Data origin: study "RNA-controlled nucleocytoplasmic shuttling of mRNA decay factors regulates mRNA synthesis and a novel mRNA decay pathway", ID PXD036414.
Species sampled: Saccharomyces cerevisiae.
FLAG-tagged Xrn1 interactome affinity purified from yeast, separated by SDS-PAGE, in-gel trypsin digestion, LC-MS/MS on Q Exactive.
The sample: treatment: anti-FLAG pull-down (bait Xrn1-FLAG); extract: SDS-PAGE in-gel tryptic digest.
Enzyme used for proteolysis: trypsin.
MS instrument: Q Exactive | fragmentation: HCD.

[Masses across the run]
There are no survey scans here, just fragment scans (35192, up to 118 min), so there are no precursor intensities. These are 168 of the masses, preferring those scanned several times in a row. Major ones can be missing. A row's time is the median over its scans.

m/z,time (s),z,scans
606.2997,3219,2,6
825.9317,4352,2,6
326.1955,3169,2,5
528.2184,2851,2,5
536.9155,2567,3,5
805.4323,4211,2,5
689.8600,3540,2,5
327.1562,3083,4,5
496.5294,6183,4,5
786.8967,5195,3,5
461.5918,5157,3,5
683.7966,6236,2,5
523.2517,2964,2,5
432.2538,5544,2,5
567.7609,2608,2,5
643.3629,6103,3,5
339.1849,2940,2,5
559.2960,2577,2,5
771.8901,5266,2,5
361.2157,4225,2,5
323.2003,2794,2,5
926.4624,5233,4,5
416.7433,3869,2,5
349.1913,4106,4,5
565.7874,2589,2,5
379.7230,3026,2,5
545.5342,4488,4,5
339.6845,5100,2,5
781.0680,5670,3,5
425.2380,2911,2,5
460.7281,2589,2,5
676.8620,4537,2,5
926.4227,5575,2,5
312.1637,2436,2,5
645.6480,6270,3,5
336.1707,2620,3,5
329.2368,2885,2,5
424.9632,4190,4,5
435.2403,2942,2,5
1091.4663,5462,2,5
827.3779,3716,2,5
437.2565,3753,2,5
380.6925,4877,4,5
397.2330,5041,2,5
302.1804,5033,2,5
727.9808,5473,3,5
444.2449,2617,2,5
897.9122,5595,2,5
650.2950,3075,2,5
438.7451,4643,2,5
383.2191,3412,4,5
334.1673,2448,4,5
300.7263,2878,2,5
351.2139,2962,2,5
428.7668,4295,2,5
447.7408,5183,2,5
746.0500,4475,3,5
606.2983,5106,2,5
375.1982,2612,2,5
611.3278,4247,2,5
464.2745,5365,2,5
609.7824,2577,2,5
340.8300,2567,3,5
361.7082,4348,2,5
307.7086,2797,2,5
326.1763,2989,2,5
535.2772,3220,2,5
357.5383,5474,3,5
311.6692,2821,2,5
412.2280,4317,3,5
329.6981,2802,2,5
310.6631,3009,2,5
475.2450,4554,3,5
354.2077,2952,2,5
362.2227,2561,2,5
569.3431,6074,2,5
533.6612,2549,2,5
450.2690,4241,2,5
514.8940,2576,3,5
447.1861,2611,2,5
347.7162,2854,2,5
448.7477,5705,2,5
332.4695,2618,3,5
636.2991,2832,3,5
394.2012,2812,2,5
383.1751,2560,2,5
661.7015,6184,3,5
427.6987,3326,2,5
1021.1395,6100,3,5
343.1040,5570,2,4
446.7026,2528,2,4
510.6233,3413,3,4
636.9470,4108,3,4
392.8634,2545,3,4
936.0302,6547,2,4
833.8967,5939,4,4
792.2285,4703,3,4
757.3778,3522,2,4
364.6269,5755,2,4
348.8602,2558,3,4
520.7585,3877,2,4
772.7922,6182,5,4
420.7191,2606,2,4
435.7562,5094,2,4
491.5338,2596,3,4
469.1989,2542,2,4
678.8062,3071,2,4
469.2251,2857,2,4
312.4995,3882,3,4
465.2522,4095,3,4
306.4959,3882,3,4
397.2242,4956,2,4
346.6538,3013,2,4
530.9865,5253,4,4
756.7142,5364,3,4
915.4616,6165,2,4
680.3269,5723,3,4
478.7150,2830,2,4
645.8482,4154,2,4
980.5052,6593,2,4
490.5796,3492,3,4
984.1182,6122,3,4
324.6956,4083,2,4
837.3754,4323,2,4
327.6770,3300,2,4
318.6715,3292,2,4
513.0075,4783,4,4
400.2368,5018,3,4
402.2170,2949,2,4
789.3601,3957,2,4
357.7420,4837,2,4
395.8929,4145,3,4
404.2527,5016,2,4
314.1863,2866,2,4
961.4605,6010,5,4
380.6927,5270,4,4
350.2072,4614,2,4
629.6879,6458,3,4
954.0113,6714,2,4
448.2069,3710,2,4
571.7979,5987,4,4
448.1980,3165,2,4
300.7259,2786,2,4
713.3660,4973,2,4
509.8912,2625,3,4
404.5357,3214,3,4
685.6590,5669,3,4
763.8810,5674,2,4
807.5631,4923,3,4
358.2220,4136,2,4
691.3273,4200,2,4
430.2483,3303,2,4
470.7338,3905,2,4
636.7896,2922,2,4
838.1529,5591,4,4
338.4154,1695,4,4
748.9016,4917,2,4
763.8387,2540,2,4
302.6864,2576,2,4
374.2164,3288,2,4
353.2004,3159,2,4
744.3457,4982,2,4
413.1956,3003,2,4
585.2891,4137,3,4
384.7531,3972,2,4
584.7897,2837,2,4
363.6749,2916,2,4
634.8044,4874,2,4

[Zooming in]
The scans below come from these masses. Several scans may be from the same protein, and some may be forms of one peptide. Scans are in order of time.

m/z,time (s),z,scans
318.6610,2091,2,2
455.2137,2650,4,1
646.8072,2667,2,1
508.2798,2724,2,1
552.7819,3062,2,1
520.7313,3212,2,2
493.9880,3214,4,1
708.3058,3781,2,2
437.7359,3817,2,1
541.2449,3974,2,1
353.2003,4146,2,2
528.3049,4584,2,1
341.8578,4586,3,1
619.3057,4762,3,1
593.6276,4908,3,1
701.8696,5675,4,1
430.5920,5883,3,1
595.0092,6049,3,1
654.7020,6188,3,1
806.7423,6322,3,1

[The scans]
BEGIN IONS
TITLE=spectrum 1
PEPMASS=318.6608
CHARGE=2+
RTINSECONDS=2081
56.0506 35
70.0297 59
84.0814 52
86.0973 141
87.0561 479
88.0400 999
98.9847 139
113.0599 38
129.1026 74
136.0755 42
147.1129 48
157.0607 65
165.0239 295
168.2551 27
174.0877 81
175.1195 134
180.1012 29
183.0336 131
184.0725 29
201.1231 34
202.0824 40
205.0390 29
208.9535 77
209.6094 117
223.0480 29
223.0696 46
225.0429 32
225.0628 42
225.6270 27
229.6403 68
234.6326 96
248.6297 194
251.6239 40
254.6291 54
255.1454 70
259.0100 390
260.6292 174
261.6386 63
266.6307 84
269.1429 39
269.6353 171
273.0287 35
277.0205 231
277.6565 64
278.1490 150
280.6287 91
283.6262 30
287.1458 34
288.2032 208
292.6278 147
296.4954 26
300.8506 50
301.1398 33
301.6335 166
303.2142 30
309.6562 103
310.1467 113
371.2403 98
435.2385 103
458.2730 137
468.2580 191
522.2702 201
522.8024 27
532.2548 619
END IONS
Hits: unassigned

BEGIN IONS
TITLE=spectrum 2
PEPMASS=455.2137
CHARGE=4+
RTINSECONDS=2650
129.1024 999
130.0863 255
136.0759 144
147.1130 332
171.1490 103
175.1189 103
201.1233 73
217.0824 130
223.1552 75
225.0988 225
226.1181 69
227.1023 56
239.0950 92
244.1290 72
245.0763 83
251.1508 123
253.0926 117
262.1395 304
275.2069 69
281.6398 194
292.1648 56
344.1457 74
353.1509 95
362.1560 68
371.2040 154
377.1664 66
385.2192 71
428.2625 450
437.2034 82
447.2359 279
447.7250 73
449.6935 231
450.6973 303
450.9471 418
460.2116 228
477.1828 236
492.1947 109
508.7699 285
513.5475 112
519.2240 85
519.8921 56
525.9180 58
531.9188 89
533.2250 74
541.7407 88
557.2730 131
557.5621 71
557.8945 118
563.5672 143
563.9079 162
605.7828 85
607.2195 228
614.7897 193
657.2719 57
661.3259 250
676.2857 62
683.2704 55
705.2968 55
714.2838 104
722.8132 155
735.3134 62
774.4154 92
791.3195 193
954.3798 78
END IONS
Hits:
- SHHDIDSDHAQHYKK (secure, 99%)
Identified fragments:
129.1024 → y1-H2O
130.0863 → y1-NH3
136.0759 → immonium Y
147.1130 → y1
225.0988 → b2
239.0950 → b4^2
275.2069 → y2
344.1457 → b3-H2O
353.1509 → b6^2
362.1560 → b3
447.7250 → y7-NH3^2
477.1828 → b4
531.9188 → y13^3
557.2730 → y9^2
605.7828 → y10-H2O^2
614.7897 → y10^2
705.2968 → b6
774.4154 → y6

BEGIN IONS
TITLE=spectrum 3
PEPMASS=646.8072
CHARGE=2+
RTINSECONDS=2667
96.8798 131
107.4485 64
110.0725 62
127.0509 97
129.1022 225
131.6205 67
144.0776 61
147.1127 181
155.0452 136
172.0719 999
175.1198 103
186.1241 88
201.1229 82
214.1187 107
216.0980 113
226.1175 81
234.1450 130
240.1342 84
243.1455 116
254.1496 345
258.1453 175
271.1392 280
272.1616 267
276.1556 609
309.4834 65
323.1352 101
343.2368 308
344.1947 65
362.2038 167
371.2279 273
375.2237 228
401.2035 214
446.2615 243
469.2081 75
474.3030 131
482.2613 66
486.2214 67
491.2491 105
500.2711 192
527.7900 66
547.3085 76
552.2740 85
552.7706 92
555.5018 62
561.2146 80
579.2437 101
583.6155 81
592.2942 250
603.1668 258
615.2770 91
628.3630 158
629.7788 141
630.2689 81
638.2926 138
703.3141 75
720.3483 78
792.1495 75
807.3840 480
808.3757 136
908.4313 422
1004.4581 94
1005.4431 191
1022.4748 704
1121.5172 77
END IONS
Hits:
- GNVNTSQTEQSK (secure, 99%)
Identified fragments:
129.1022 → y1-H2O
144.0776 → a2
147.1127 → y1
155.0452 → b2-NH3
172.0719 → b2
186.1241 → internal NV-CO
214.1187 → internal NV
216.0980 → internal NT
234.1450 → y2
243.1455 → a3
271.1392 → b3
344.1947 → y3-H2O
362.2038 → y3
469.2081 → b5-NH3
491.2491 → y4
552.2740 → y10-H2O^2
552.7706 → y10-H2O^2+i
592.2942 → y5
638.2926 → p-NH3^2
720.3483 → y6
807.3840 → y7
908.4313 → y8
1004.4581 → y9-H2O
1005.4431 → y9-NH3
1022.4748 → y9

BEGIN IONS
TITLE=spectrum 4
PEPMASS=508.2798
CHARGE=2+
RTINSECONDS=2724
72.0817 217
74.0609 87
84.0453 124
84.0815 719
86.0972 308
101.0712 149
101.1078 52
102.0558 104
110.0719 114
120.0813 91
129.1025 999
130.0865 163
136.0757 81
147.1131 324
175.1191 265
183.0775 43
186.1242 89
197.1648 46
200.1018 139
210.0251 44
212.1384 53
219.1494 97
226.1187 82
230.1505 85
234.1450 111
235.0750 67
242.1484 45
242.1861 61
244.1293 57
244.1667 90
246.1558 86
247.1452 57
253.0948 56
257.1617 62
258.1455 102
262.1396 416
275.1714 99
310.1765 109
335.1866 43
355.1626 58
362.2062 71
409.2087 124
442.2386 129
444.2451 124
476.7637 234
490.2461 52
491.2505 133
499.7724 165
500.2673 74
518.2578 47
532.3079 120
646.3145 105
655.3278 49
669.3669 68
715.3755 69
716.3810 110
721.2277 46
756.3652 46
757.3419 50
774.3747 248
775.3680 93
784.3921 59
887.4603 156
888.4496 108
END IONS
Hits:
- KLQQEVDR (secure, 99%)
Identified fragments:
72.0817 → immonium V
84.0453 → immonium E-H2O
84.0815 → immonium K-NH3
86.0972 → immonium L/I
101.0712 → immonium Q
101.1078 → a1
102.0558 → immonium E
175.1191 → y1
242.1861 → b2
499.7724 → p-NH3^2
518.2578 → y4
646.3145 → y5
756.3652 → y6-H2O
757.3419 → y6-NH3
774.3747 → y6
887.4603 → y7

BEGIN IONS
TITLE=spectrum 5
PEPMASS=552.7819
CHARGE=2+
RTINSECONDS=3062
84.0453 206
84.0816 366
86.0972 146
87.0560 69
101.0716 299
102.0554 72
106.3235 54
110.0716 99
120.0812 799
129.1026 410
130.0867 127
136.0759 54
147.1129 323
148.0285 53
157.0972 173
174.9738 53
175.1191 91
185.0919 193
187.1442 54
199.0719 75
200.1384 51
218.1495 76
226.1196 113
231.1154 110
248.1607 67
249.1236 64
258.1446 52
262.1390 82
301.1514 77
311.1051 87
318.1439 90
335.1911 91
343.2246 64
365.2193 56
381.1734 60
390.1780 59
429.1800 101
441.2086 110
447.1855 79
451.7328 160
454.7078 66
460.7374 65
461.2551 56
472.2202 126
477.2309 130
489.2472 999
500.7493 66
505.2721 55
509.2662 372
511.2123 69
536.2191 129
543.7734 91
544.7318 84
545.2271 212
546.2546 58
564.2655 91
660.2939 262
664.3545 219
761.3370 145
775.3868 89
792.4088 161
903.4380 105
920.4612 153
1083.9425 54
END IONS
Hits:
- SPQQLSESTK (secure, 99%)
Identified fragments:
84.0453 → immonium E-H2O
84.0816 → immonium K-NH3
86.0972 → immonium L/I
101.0716 → immonium Q
102.0554 → immonium E
129.1026 → y1-H2O
130.0867 → y1-NH3
147.1129 → y1
157.0972 → a2
185.0919 → b2
248.1607 → y2
335.1911 → y3
441.2086 → b4
451.7328 → y8-H2O^2
460.7374 → y8^2
500.7493 → y9-NH3^2
509.2662 → y9^2
543.7734 → p-H2O^2
664.3545 → y6
775.3868 → y7-NH3
792.4088 → y7
903.4380 → y8-NH3
920.4612 → y8

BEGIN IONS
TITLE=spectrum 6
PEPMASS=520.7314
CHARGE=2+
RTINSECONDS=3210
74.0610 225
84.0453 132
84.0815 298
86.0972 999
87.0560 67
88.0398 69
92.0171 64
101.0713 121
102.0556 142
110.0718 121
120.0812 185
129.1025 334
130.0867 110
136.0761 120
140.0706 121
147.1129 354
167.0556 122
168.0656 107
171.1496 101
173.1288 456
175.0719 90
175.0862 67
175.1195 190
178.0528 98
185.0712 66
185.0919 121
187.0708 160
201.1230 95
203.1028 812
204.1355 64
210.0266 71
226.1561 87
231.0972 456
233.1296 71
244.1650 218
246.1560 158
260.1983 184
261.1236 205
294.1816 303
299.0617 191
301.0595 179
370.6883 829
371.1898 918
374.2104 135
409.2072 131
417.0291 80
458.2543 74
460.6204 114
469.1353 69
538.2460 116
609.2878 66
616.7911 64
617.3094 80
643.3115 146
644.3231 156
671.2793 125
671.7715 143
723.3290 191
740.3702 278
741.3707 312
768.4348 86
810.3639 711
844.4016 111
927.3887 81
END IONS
Hits:
- TESNAEDFK (secure, 99%)
Identified fragments:
74.0610 → a1
84.0453 → immonium E-H2O
84.0815 → immonium K-NH3
87.0560 → immonium N
88.0398 → immonium D
102.0556 → immonium E
120.0812 → immonium F
129.1025 → y1-H2O
130.0867 → y1-NH3
147.1129 → y1
203.1028 → a2
231.0972 → b2
294.1816 → y2
409.2072 → y3
538.2460 → y4
609.2878 → y5
723.3290 → y6
810.3639 → y7

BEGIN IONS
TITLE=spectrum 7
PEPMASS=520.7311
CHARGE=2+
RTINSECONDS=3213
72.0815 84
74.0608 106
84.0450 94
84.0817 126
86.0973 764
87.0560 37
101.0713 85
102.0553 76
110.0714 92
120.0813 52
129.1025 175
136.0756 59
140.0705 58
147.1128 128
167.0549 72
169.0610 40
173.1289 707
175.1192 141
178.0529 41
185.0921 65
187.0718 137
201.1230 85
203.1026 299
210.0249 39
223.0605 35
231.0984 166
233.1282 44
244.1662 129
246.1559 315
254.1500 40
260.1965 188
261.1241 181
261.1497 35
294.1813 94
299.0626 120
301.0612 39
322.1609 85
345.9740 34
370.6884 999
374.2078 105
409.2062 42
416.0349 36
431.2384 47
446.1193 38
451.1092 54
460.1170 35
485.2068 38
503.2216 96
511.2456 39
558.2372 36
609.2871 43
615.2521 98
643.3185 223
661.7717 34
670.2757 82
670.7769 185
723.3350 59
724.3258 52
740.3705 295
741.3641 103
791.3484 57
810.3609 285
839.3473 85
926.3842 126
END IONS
The same precursor as scan 6 and at about the same time. The peaks in common include that scan's b2, y1, y2, y3, y5, y6 and y7.
Hits:
- TESNAEDFK (secure, 99%)
Identified fragments:
74.0608 → a1
84.0450 → immonium E-H2O
84.0817 → immonium K-NH3
87.0560 → immonium N
102.0553 → immonium E
120.0813 → immonium F
129.1025 → y1-H2O
147.1128 → y1
203.1026 → a2
231.0984 → b2
294.1813 → y2
409.2062 → y3
485.2068 → b5-H2O
609.2871 → y5
723.3350 → y6
810.3609 → y7

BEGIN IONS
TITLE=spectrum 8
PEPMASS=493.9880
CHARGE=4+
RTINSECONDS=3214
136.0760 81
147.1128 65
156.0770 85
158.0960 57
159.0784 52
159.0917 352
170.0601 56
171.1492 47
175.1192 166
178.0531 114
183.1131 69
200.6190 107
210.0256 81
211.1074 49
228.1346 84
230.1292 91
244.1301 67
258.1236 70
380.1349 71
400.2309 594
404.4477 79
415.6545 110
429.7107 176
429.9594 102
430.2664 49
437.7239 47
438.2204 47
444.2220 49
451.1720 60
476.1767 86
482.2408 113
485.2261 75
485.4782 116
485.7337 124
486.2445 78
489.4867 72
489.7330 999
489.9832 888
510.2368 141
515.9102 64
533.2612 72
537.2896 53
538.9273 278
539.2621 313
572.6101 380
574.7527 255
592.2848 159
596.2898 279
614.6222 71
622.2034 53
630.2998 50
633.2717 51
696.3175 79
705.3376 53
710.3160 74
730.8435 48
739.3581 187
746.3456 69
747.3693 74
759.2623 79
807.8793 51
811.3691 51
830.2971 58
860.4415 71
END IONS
Hits:
- WATHGRPEQVNC[Carbamidomethyl]HPQR (secure, 99%)
Identified fragments:
159.0917 → immonium W
175.1192 → y1
200.6190 → y3^2
228.1346 → internal QV
230.1292 → a2
258.1236 → b2
400.2309 → y3
404.4477 → y13^4
429.7107 → y14^4
429.9594 → y14^4+i
489.4867 → p-H2O^4
489.7330 → p-NH3^4
489.9832 → p-NH3^4+i
537.2896 → y4
538.9273 → y13^3
539.2621 → y13^3+i
572.6101 → y14^3
596.2898 → y15^3
630.2998 → b11-NH3^2
710.3160 → b12-NH3^2
730.8435 → y12-NH3^2
739.3581 → y12^2
811.3691 → y6

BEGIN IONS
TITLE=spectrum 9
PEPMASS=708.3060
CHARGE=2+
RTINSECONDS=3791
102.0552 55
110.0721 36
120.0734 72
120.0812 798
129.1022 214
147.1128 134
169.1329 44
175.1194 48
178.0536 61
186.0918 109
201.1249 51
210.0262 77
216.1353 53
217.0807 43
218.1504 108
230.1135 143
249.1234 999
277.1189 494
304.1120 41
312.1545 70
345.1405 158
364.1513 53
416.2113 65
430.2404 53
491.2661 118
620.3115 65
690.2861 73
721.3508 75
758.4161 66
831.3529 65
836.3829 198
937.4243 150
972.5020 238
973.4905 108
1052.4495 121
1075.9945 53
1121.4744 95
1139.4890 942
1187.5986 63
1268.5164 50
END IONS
Hits:
- FESDTDTEC[Carbamidomethyl]IAK (secure, 99%)
Identified fragments:
102.0552 → immonium E
120.0812 → immonium F
129.1022 → y1-H2O
147.1128 → y1
201.1249 → y2-NH3
217.0807 → internal ES
218.1504 → y2
249.1234 → a2
277.1189 → b2
304.1120 → internal SDT
364.1513 → b3
491.2661 → y4
620.3115 → y5
721.3508 → y6
836.3829 → y7
937.4243 → y8
1052.4495 → y9
1121.4744 → y10-H2O
1139.4890 → y10
1268.5164 → y11

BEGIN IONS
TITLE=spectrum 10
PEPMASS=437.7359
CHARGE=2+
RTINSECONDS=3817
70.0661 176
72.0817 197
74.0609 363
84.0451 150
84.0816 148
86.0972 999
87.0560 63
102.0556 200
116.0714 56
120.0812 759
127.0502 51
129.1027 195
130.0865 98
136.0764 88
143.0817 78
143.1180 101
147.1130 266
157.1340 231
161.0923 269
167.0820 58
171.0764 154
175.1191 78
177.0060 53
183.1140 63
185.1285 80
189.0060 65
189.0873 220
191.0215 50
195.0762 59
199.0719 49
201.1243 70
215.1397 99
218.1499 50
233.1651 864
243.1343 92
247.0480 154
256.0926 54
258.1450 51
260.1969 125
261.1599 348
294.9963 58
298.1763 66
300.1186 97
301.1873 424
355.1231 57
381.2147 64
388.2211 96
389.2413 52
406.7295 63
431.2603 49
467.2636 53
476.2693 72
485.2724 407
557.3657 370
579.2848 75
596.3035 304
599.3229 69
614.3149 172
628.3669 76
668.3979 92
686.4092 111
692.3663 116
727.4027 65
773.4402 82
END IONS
Hits:
- FLEPSPGK (secure, 99%)
Identified fragments:
70.0661 → immonium P
84.0451 → immonium E-H2O
84.0816 → immonium K-NH3
86.0972 → immonium L/I
102.0556 → immonium E
120.0812 → immonium F
129.1027 → y1-H2O
130.0865 → y1-NH3
147.1130 → y1
215.1397 → internal LE-CO
233.1651 → a2
243.1343 → internal LE
261.1599 → b2
301.1873 → y3
388.2211 → y4
467.2636 → y5-H2O
485.2724 → y5
596.3035 → y6-H2O
614.3149 → y6
727.4027 → y7

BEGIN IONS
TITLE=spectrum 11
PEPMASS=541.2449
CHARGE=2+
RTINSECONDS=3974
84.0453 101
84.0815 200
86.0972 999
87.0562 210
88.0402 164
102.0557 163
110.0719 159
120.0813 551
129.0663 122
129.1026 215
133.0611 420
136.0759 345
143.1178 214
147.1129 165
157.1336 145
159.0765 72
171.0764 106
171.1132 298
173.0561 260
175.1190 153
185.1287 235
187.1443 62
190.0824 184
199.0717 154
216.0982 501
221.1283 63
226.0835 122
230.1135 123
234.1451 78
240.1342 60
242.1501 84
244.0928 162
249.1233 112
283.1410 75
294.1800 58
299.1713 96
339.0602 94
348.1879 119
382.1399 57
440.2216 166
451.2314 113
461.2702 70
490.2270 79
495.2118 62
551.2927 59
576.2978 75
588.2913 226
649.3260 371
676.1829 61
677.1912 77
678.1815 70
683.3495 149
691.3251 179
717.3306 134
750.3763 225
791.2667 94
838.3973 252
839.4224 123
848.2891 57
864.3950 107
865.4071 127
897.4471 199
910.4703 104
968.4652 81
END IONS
Hits:
- NEFDDINSK (secure, 99%)
Identified fragments:
84.0453 → immonium E-H2O
84.0815 → immonium K-NH3
86.0972 → immonium L/I
87.0562 → a1
88.0402 → immonium D
102.0557 → immonium E
120.0813 → immonium F
129.1026 → y1-H2O
147.1129 → y1
216.0982 → a2
226.0835 → b2-H2O
234.1451 → y2
244.0928 → b2
348.1879 → y3
461.2702 → y4
576.2978 → y5
691.3251 → y6
838.3973 → y7

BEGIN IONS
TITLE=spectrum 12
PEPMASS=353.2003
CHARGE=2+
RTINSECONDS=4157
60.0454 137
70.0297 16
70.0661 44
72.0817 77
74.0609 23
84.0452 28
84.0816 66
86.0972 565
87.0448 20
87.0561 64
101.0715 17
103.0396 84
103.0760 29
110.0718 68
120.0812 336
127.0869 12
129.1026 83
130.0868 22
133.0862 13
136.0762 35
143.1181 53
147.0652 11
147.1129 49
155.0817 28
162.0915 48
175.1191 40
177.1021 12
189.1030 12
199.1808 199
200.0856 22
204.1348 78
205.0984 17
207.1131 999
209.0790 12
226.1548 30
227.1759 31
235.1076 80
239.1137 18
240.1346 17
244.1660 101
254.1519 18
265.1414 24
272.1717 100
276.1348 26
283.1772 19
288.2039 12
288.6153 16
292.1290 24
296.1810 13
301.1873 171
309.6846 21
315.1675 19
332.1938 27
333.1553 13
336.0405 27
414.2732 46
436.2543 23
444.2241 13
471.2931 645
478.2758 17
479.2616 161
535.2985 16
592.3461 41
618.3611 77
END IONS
Hits:
- SFGLGPK (secure, 99%)
Identified fragments:
60.0454 → a1
70.0661 → immonium P
84.0816 → immonium K-NH3
86.0972 → immonium L/I
120.0812 → immonium F
127.0869 → internal GP-CO
129.1026 → y1-H2O
130.0868 → y1-NH3
147.1129 → y1
155.0817 → internal GP
177.1021 → internal FG-CO
205.0984 → internal FG
207.1131 → a2
226.1548 → y2-H2O
235.1076 → b2
244.1660 → y2
283.1772 → y3-H2O
292.1290 → b3
301.1873 → y3
309.6846 → y6^2
414.2732 → y4
444.2241 → b5-H2O
471.2931 → y5
618.3611 → y6

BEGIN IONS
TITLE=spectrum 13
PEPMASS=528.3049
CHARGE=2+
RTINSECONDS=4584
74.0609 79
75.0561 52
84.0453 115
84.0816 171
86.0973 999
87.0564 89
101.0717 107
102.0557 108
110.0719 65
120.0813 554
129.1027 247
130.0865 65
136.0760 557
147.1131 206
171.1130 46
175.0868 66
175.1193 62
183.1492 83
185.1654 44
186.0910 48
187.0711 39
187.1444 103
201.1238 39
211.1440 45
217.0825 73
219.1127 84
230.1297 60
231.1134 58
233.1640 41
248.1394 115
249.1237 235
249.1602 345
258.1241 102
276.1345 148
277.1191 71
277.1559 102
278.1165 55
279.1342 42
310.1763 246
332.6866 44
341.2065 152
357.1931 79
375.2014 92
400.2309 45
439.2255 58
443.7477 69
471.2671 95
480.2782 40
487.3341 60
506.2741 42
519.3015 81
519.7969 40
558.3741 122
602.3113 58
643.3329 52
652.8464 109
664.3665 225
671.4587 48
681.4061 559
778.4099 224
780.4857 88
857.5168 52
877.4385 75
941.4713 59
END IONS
Hits:
- QFVPIAPQR (secure, 98%)
Identified fragments:
84.0453 → immonium Q-NH3
86.0973 → immonium L/I
101.0717 → a1
120.0813 → immonium F
175.1193 → y1
183.1492 → internal PI-CO
211.1440 → internal PI
248.1394 → a2
258.1241 → b2-H2O
276.1345 → b2
341.2065 → y6^2
357.1931 → b3-H2O
375.2014 → b3
400.2309 → y3
471.2671 → y4
519.3015 → p-H2O^2
681.4061 → y6
Apparently also in the isolation window: FETDTEGEIAAIRK [z=3] - y1 147.1131, b2 277.1191, y4 487.3341, y5 558.3741, y6 671.4587, y8 857.5168

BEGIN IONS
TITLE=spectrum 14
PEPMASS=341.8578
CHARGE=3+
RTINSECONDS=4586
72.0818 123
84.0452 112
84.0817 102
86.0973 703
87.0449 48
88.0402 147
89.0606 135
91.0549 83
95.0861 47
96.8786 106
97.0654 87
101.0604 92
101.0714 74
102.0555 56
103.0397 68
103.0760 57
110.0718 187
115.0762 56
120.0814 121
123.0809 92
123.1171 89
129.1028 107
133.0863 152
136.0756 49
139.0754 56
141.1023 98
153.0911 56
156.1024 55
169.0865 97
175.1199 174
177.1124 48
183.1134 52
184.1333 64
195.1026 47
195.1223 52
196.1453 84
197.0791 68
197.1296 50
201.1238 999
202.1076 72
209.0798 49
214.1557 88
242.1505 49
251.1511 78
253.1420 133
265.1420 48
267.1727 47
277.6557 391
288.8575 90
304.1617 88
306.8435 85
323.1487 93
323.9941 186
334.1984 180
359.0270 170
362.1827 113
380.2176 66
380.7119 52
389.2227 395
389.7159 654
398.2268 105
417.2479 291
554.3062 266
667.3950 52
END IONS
Hits:
- DIQLHLER (secure, 99%)
Identified fragments:
84.0452 → immonium E-H2O
86.0973 → immonium L/I
88.0402 → a1
101.0714 → immonium Q
102.0555 → immonium E
110.0718 → immonium H
175.1199 → y1
201.1238 → a2
214.1557 → internal IQ-CO
242.1505 → internal IQ
251.1511 → internal LH
277.6557 → y4^2
304.1617 → y2
334.1984 → y5^2
389.2227 → y6-H2O^2
389.7159 → y6-NH3^2
398.2268 → y6^2
417.2479 → y3
554.3062 → y4
667.3950 → y5

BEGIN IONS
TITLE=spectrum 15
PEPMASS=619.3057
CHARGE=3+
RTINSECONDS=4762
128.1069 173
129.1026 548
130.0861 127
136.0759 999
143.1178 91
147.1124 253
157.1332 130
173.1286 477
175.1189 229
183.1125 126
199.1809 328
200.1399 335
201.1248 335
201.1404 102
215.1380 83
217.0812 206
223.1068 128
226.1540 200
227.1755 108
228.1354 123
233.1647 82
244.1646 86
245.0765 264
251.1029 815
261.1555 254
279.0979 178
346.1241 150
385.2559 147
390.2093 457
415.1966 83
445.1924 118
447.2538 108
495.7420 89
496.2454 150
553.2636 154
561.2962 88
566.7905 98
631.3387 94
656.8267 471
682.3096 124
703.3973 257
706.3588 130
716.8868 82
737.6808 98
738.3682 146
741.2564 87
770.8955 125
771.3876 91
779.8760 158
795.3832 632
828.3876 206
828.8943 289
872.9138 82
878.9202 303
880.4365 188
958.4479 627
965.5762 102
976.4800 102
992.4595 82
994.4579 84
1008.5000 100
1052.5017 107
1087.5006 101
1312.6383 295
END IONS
Hits:
- VTDEVPKEYLEYENK (secure, 99%)
Identified fragments:
129.1026 → y1-H2O
130.0861 → y1-NH3
136.0759 → immonium Y
147.1124 → y1
173.1286 → a2
183.1125 → b2-H2O
201.1248 → b2
217.0812 → internal TD
226.1540 → internal PK
245.0765 → internal DE
261.1555 → y2
346.1241 → internal TDE
445.1924 → b4
553.2636 → y4
656.8267 → y10^2
682.3096 → y5
706.3588 → y11^2
770.8955 → y12^2
795.3832 → y6
828.3876 → y13^2
828.8943 → y13^2+i
878.9202 → y14^2
880.4365 → b8-H2O
958.4479 → y7
1087.5006 → y8
1312.6383 → y10

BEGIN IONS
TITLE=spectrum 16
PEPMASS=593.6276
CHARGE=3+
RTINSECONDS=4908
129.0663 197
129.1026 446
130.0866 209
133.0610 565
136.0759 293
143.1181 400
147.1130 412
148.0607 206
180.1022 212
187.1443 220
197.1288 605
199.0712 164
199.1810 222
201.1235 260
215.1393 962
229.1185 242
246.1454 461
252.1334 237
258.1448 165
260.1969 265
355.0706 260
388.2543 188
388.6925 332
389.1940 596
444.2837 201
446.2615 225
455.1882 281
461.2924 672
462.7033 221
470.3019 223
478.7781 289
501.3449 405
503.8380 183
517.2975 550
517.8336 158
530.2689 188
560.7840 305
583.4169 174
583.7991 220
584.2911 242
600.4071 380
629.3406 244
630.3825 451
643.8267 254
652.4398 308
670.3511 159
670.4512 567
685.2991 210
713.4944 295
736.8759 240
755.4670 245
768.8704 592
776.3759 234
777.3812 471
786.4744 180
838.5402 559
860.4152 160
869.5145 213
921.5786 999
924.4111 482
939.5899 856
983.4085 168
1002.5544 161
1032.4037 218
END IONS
Hits:
- EISYM[Oxidation]HSEGVLAGELK (secure, 99%)
Identified fragments:
129.1026 → y1-H2O
130.0866 → y1-NH3
136.0759 → immonium Y
147.1130 → y1
215.1393 → a2
260.1969 → y2
446.2615 → y4
517.2975 → y5
630.3825 → y6
643.8267 → y12^2
736.8759 → y14-CH4SO^2
768.8704 → y14^2
786.4744 → y8
1002.5544 → y10
1032.4037 → b9-H2O

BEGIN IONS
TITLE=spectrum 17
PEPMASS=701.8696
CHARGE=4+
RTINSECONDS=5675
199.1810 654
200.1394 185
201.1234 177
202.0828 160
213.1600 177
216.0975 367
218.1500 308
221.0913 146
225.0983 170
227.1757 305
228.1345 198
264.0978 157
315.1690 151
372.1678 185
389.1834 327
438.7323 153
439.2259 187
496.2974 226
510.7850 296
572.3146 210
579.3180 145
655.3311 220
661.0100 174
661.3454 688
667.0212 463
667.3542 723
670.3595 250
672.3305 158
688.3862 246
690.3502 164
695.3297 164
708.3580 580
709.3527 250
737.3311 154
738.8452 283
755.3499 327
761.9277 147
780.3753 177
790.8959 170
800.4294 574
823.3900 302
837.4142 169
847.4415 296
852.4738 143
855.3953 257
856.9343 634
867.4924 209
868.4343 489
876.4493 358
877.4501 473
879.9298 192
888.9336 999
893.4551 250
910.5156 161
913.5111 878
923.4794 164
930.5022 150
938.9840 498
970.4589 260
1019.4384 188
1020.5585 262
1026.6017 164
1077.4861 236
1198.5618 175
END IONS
Hits:
- KPFAQIDLLPNREPLSQM[Oxidation]EVFDAK picked at isotope +2 (probable, 90%)
Identified fragments:
200.1394 → y2-H2O
201.1234 → y2-NH3
218.1500 → y2
315.1690 → y3-H2O
572.3146 → b5
579.3180 → y5
688.3862 → b12-H2O^2
690.3502 → y6-H2O
708.3580 → y6
761.9277 → b13^2
800.4294 → b7
855.3953 → y7
856.9343 → y15-CH4SO^2
879.9298 → y15-H2O^2
888.9336 → y15^2
910.5156 → b16^2
913.5111 → b8
1026.6017 → b9

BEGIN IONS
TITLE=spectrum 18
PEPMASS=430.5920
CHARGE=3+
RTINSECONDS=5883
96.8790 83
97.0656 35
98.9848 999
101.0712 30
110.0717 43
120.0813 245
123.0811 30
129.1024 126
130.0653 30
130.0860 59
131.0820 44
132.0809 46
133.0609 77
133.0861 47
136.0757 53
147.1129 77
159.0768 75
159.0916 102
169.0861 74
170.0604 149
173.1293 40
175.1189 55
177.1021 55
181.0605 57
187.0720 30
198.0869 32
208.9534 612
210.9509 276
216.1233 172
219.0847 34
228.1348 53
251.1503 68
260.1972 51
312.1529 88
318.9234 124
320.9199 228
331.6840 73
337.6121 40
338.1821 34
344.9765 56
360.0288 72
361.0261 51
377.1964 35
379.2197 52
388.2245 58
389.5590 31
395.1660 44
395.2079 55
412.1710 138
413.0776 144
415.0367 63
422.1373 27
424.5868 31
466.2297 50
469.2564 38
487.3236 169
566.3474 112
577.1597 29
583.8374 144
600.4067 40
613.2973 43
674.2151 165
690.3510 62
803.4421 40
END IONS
Hits:
- GTLRDFLVQIK (secure, 99%)
Identified fragments:
101.0712 → immonium Q
120.0813 → immonium F
129.1024 → y1-H2O
130.0860 → y1-NH3
131.0820 → a2
147.1129 → y1
159.0768 → b2
260.1972 → y2
424.5868 → p-H2O^3
487.3236 → y4
566.3474 → y9^2
600.4067 → y5
690.3510 → b6
803.4421 → b7

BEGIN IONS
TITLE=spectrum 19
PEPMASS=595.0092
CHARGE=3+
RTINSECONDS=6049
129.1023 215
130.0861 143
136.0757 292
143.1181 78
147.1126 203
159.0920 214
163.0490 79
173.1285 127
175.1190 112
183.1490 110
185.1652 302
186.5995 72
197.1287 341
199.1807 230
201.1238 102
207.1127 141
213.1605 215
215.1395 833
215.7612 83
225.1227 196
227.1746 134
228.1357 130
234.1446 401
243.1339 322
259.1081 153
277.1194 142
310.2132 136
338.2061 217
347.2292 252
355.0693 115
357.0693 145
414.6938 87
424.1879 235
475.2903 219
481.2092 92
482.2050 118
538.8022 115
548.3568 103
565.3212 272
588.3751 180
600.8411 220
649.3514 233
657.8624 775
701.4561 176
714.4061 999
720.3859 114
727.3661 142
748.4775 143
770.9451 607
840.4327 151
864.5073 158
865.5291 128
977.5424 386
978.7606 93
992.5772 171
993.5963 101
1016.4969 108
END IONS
Hits:
- ELLLNAHQYLIQLSK (secure, 99%)
Identified fragments:
129.1023 → y1-H2O
130.0861 → y1-NH3
136.0757 → immonium Y
147.1126 → y1
173.1285 → internal LS-CO
199.1807 → internal LL-CO
201.1238 → internal LS
215.1395 → a2
225.1227 → b2-H2O
227.1746 → internal LL
228.1357 → internal LN
234.1446 → y2
243.1339 → b2
338.2061 → b3-H2O
347.2292 → y3
475.2903 → y4
565.3212 → y9^2
588.3751 → y5
600.8411 → y10^2
649.3514 → y11-NH3^2
657.8624 → y11^2
701.4561 → y6
714.4061 → y12^2
770.9451 → y13^2
992.5772 → y8

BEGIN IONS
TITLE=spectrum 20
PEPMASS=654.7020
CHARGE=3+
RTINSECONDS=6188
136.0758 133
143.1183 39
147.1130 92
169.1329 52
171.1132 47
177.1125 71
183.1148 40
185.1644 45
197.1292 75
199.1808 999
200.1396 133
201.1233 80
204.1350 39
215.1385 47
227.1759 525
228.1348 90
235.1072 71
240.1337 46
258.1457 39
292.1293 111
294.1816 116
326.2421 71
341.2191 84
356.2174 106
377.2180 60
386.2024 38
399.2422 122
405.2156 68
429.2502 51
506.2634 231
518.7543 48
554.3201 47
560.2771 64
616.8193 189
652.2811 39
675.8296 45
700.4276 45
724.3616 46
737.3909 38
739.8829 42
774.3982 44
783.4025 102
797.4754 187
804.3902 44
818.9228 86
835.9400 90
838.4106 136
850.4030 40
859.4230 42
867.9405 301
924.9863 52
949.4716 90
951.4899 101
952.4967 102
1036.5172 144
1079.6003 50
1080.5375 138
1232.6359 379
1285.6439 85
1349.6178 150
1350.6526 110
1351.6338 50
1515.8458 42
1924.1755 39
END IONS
Hits:
- ILVAYGLPVSPDEKWFK (probable, 90%)
Identified fragments:
136.0758 → immonium Y
143.1183 → internal VA-CO
147.1130 → y1
169.1329 → internal PV-CO
171.1132 → internal VA
197.1292 → internal PV
199.1808 → a2
227.1759 → b2
235.1072 → internal AY
240.1337 → internal EK-H2O
258.1457 → internal EK
292.1293 → internal AYG
294.1816 → y2
326.2421 → b3
405.2156 → internal AYGL
518.7543 → y8^2
616.8193 → y10^2
737.3909 → y5
774.3982 → y13-H2O^2
783.4025 → y13^2
818.9228 → y14^2
924.9863 → y16^2
949.4716 → y7
1036.5172 → y8
1232.6359 → y10

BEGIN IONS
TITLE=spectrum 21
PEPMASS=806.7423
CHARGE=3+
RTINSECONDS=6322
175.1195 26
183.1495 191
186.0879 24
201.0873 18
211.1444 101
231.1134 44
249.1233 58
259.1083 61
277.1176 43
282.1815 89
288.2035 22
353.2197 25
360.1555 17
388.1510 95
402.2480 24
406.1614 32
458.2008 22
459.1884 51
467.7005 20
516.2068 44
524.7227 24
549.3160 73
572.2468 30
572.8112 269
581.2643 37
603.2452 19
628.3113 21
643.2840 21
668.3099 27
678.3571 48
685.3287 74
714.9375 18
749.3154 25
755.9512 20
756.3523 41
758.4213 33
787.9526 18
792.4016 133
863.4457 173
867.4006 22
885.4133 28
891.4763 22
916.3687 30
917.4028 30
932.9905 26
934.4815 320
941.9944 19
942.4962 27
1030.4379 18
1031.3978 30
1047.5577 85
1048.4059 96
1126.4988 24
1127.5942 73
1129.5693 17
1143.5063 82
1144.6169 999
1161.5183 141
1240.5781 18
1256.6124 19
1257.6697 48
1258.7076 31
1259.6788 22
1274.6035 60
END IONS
Hits:
- EFEAGSQNANLLPIAANEFNLR (secure, 99%)
Identified fragments:
175.1195 → y1
183.1495 → internal LP-CO
186.0879 → internal NA
201.0873 → internal EA
211.1444 → internal LP
249.1233 → a2
259.1083 → b2-H2O
277.1176 → b2
282.1815 → internal PIA
288.2035 → y2
353.2197 → internal PIAA
388.1510 → b3-H2O
402.2480 → y3
406.1614 → b3
459.1884 → b4-H2O
516.2068 → b5-H2O
549.3160 → y4
572.8112 → y10^2
603.2452 → b6-H2O
678.3571 → y5
749.3154 → b7
792.4016 → y6
863.4457 → y7
934.4815 → y8
1030.4379 → b10-H2O
1031.3978 → b10-NH3
1047.5577 → y9
1127.5942 → y10-NH3
1143.5063 → b11-H2O
1144.6169 → y10
1161.5183 → b11
1274.6035 → b12

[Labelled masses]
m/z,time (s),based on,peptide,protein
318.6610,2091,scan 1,unassigned,-
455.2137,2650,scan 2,SHHDIDSDHAQHYKK,SEC23
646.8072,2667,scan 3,GNVNTSQTEQSK,TAF12
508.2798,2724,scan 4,KLQQEVDR,NOT3
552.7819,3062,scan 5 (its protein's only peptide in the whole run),SPQQLSESTK,PIK1 (rests on one peptide)
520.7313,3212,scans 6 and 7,TESNAEDFK,MUD2
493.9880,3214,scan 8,WATHGRPEQVNC[Carbamidomethyl]HPQR,GFA1
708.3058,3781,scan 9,FESDTDTEC[Carbamidomethyl]IAK,GFA1
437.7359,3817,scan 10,FLEPSPGK,NSA1
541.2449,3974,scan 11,NEFDDINSK,RKR1
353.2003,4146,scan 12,SFGLGPK,GFA1
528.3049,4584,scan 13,QFVPIAPQR,RKR1
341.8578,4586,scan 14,DIQLHLER,TAF12
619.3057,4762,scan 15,VTDEVPKEYLEYENK,RKR1
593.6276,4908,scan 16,EISYM[Oxidation]HSEGVLAGELK,GFA1
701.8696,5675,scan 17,KPFAQIDLLPNREPLSQM[Oxidation]EVFDAK picked at isotope +2,NSA1
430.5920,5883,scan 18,GTLRDFLVQIK,CRM1
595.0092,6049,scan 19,ELLLNAHQYLIQLSK,CRM1
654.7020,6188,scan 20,ILVAYGLPVSPDEKWFK,ARO1
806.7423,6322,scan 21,EFEAGSQNANLLPIAANEFNLR,GFA1

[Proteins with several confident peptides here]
- Scans 3 and 14: 2 peptides of SAGA complex/transcription factor TFIID complex subunit TAF12 (TAF12, Q03761). These scans cover residues 320-331 and 477-484 of its 539 residues.
- Scans 8, 9, 12, 16 and 21: 5 peptides of Glutamine--fructose-6-phosphate aminotransferase [isomerizing] (GFA1, P14742). These scans cover residues 88-103, 135-146, 238-244, 248-269 and 593-608 of its 717 residues.
- Scans 10 and 17: 2 peptides of Ribosome biogenesis protein NSA1 (NSA1, P53136). These scans cover residues 253-260 and 289-312 of its 463 residues.
- Scans 11, 13 and 15: 3 peptides of E3 ubiquitin-protein ligase listerin (RKR1, Q04781). These scans cover residues 1015-1023, 1248-1262 and 1398-1406 of its 1562 residues.
- Scans 18 and 19: 2 peptides of Exportin-1 (CRM1, P30822). These scans cover residues 338-352 and 1030-1040 of its 1084 residues.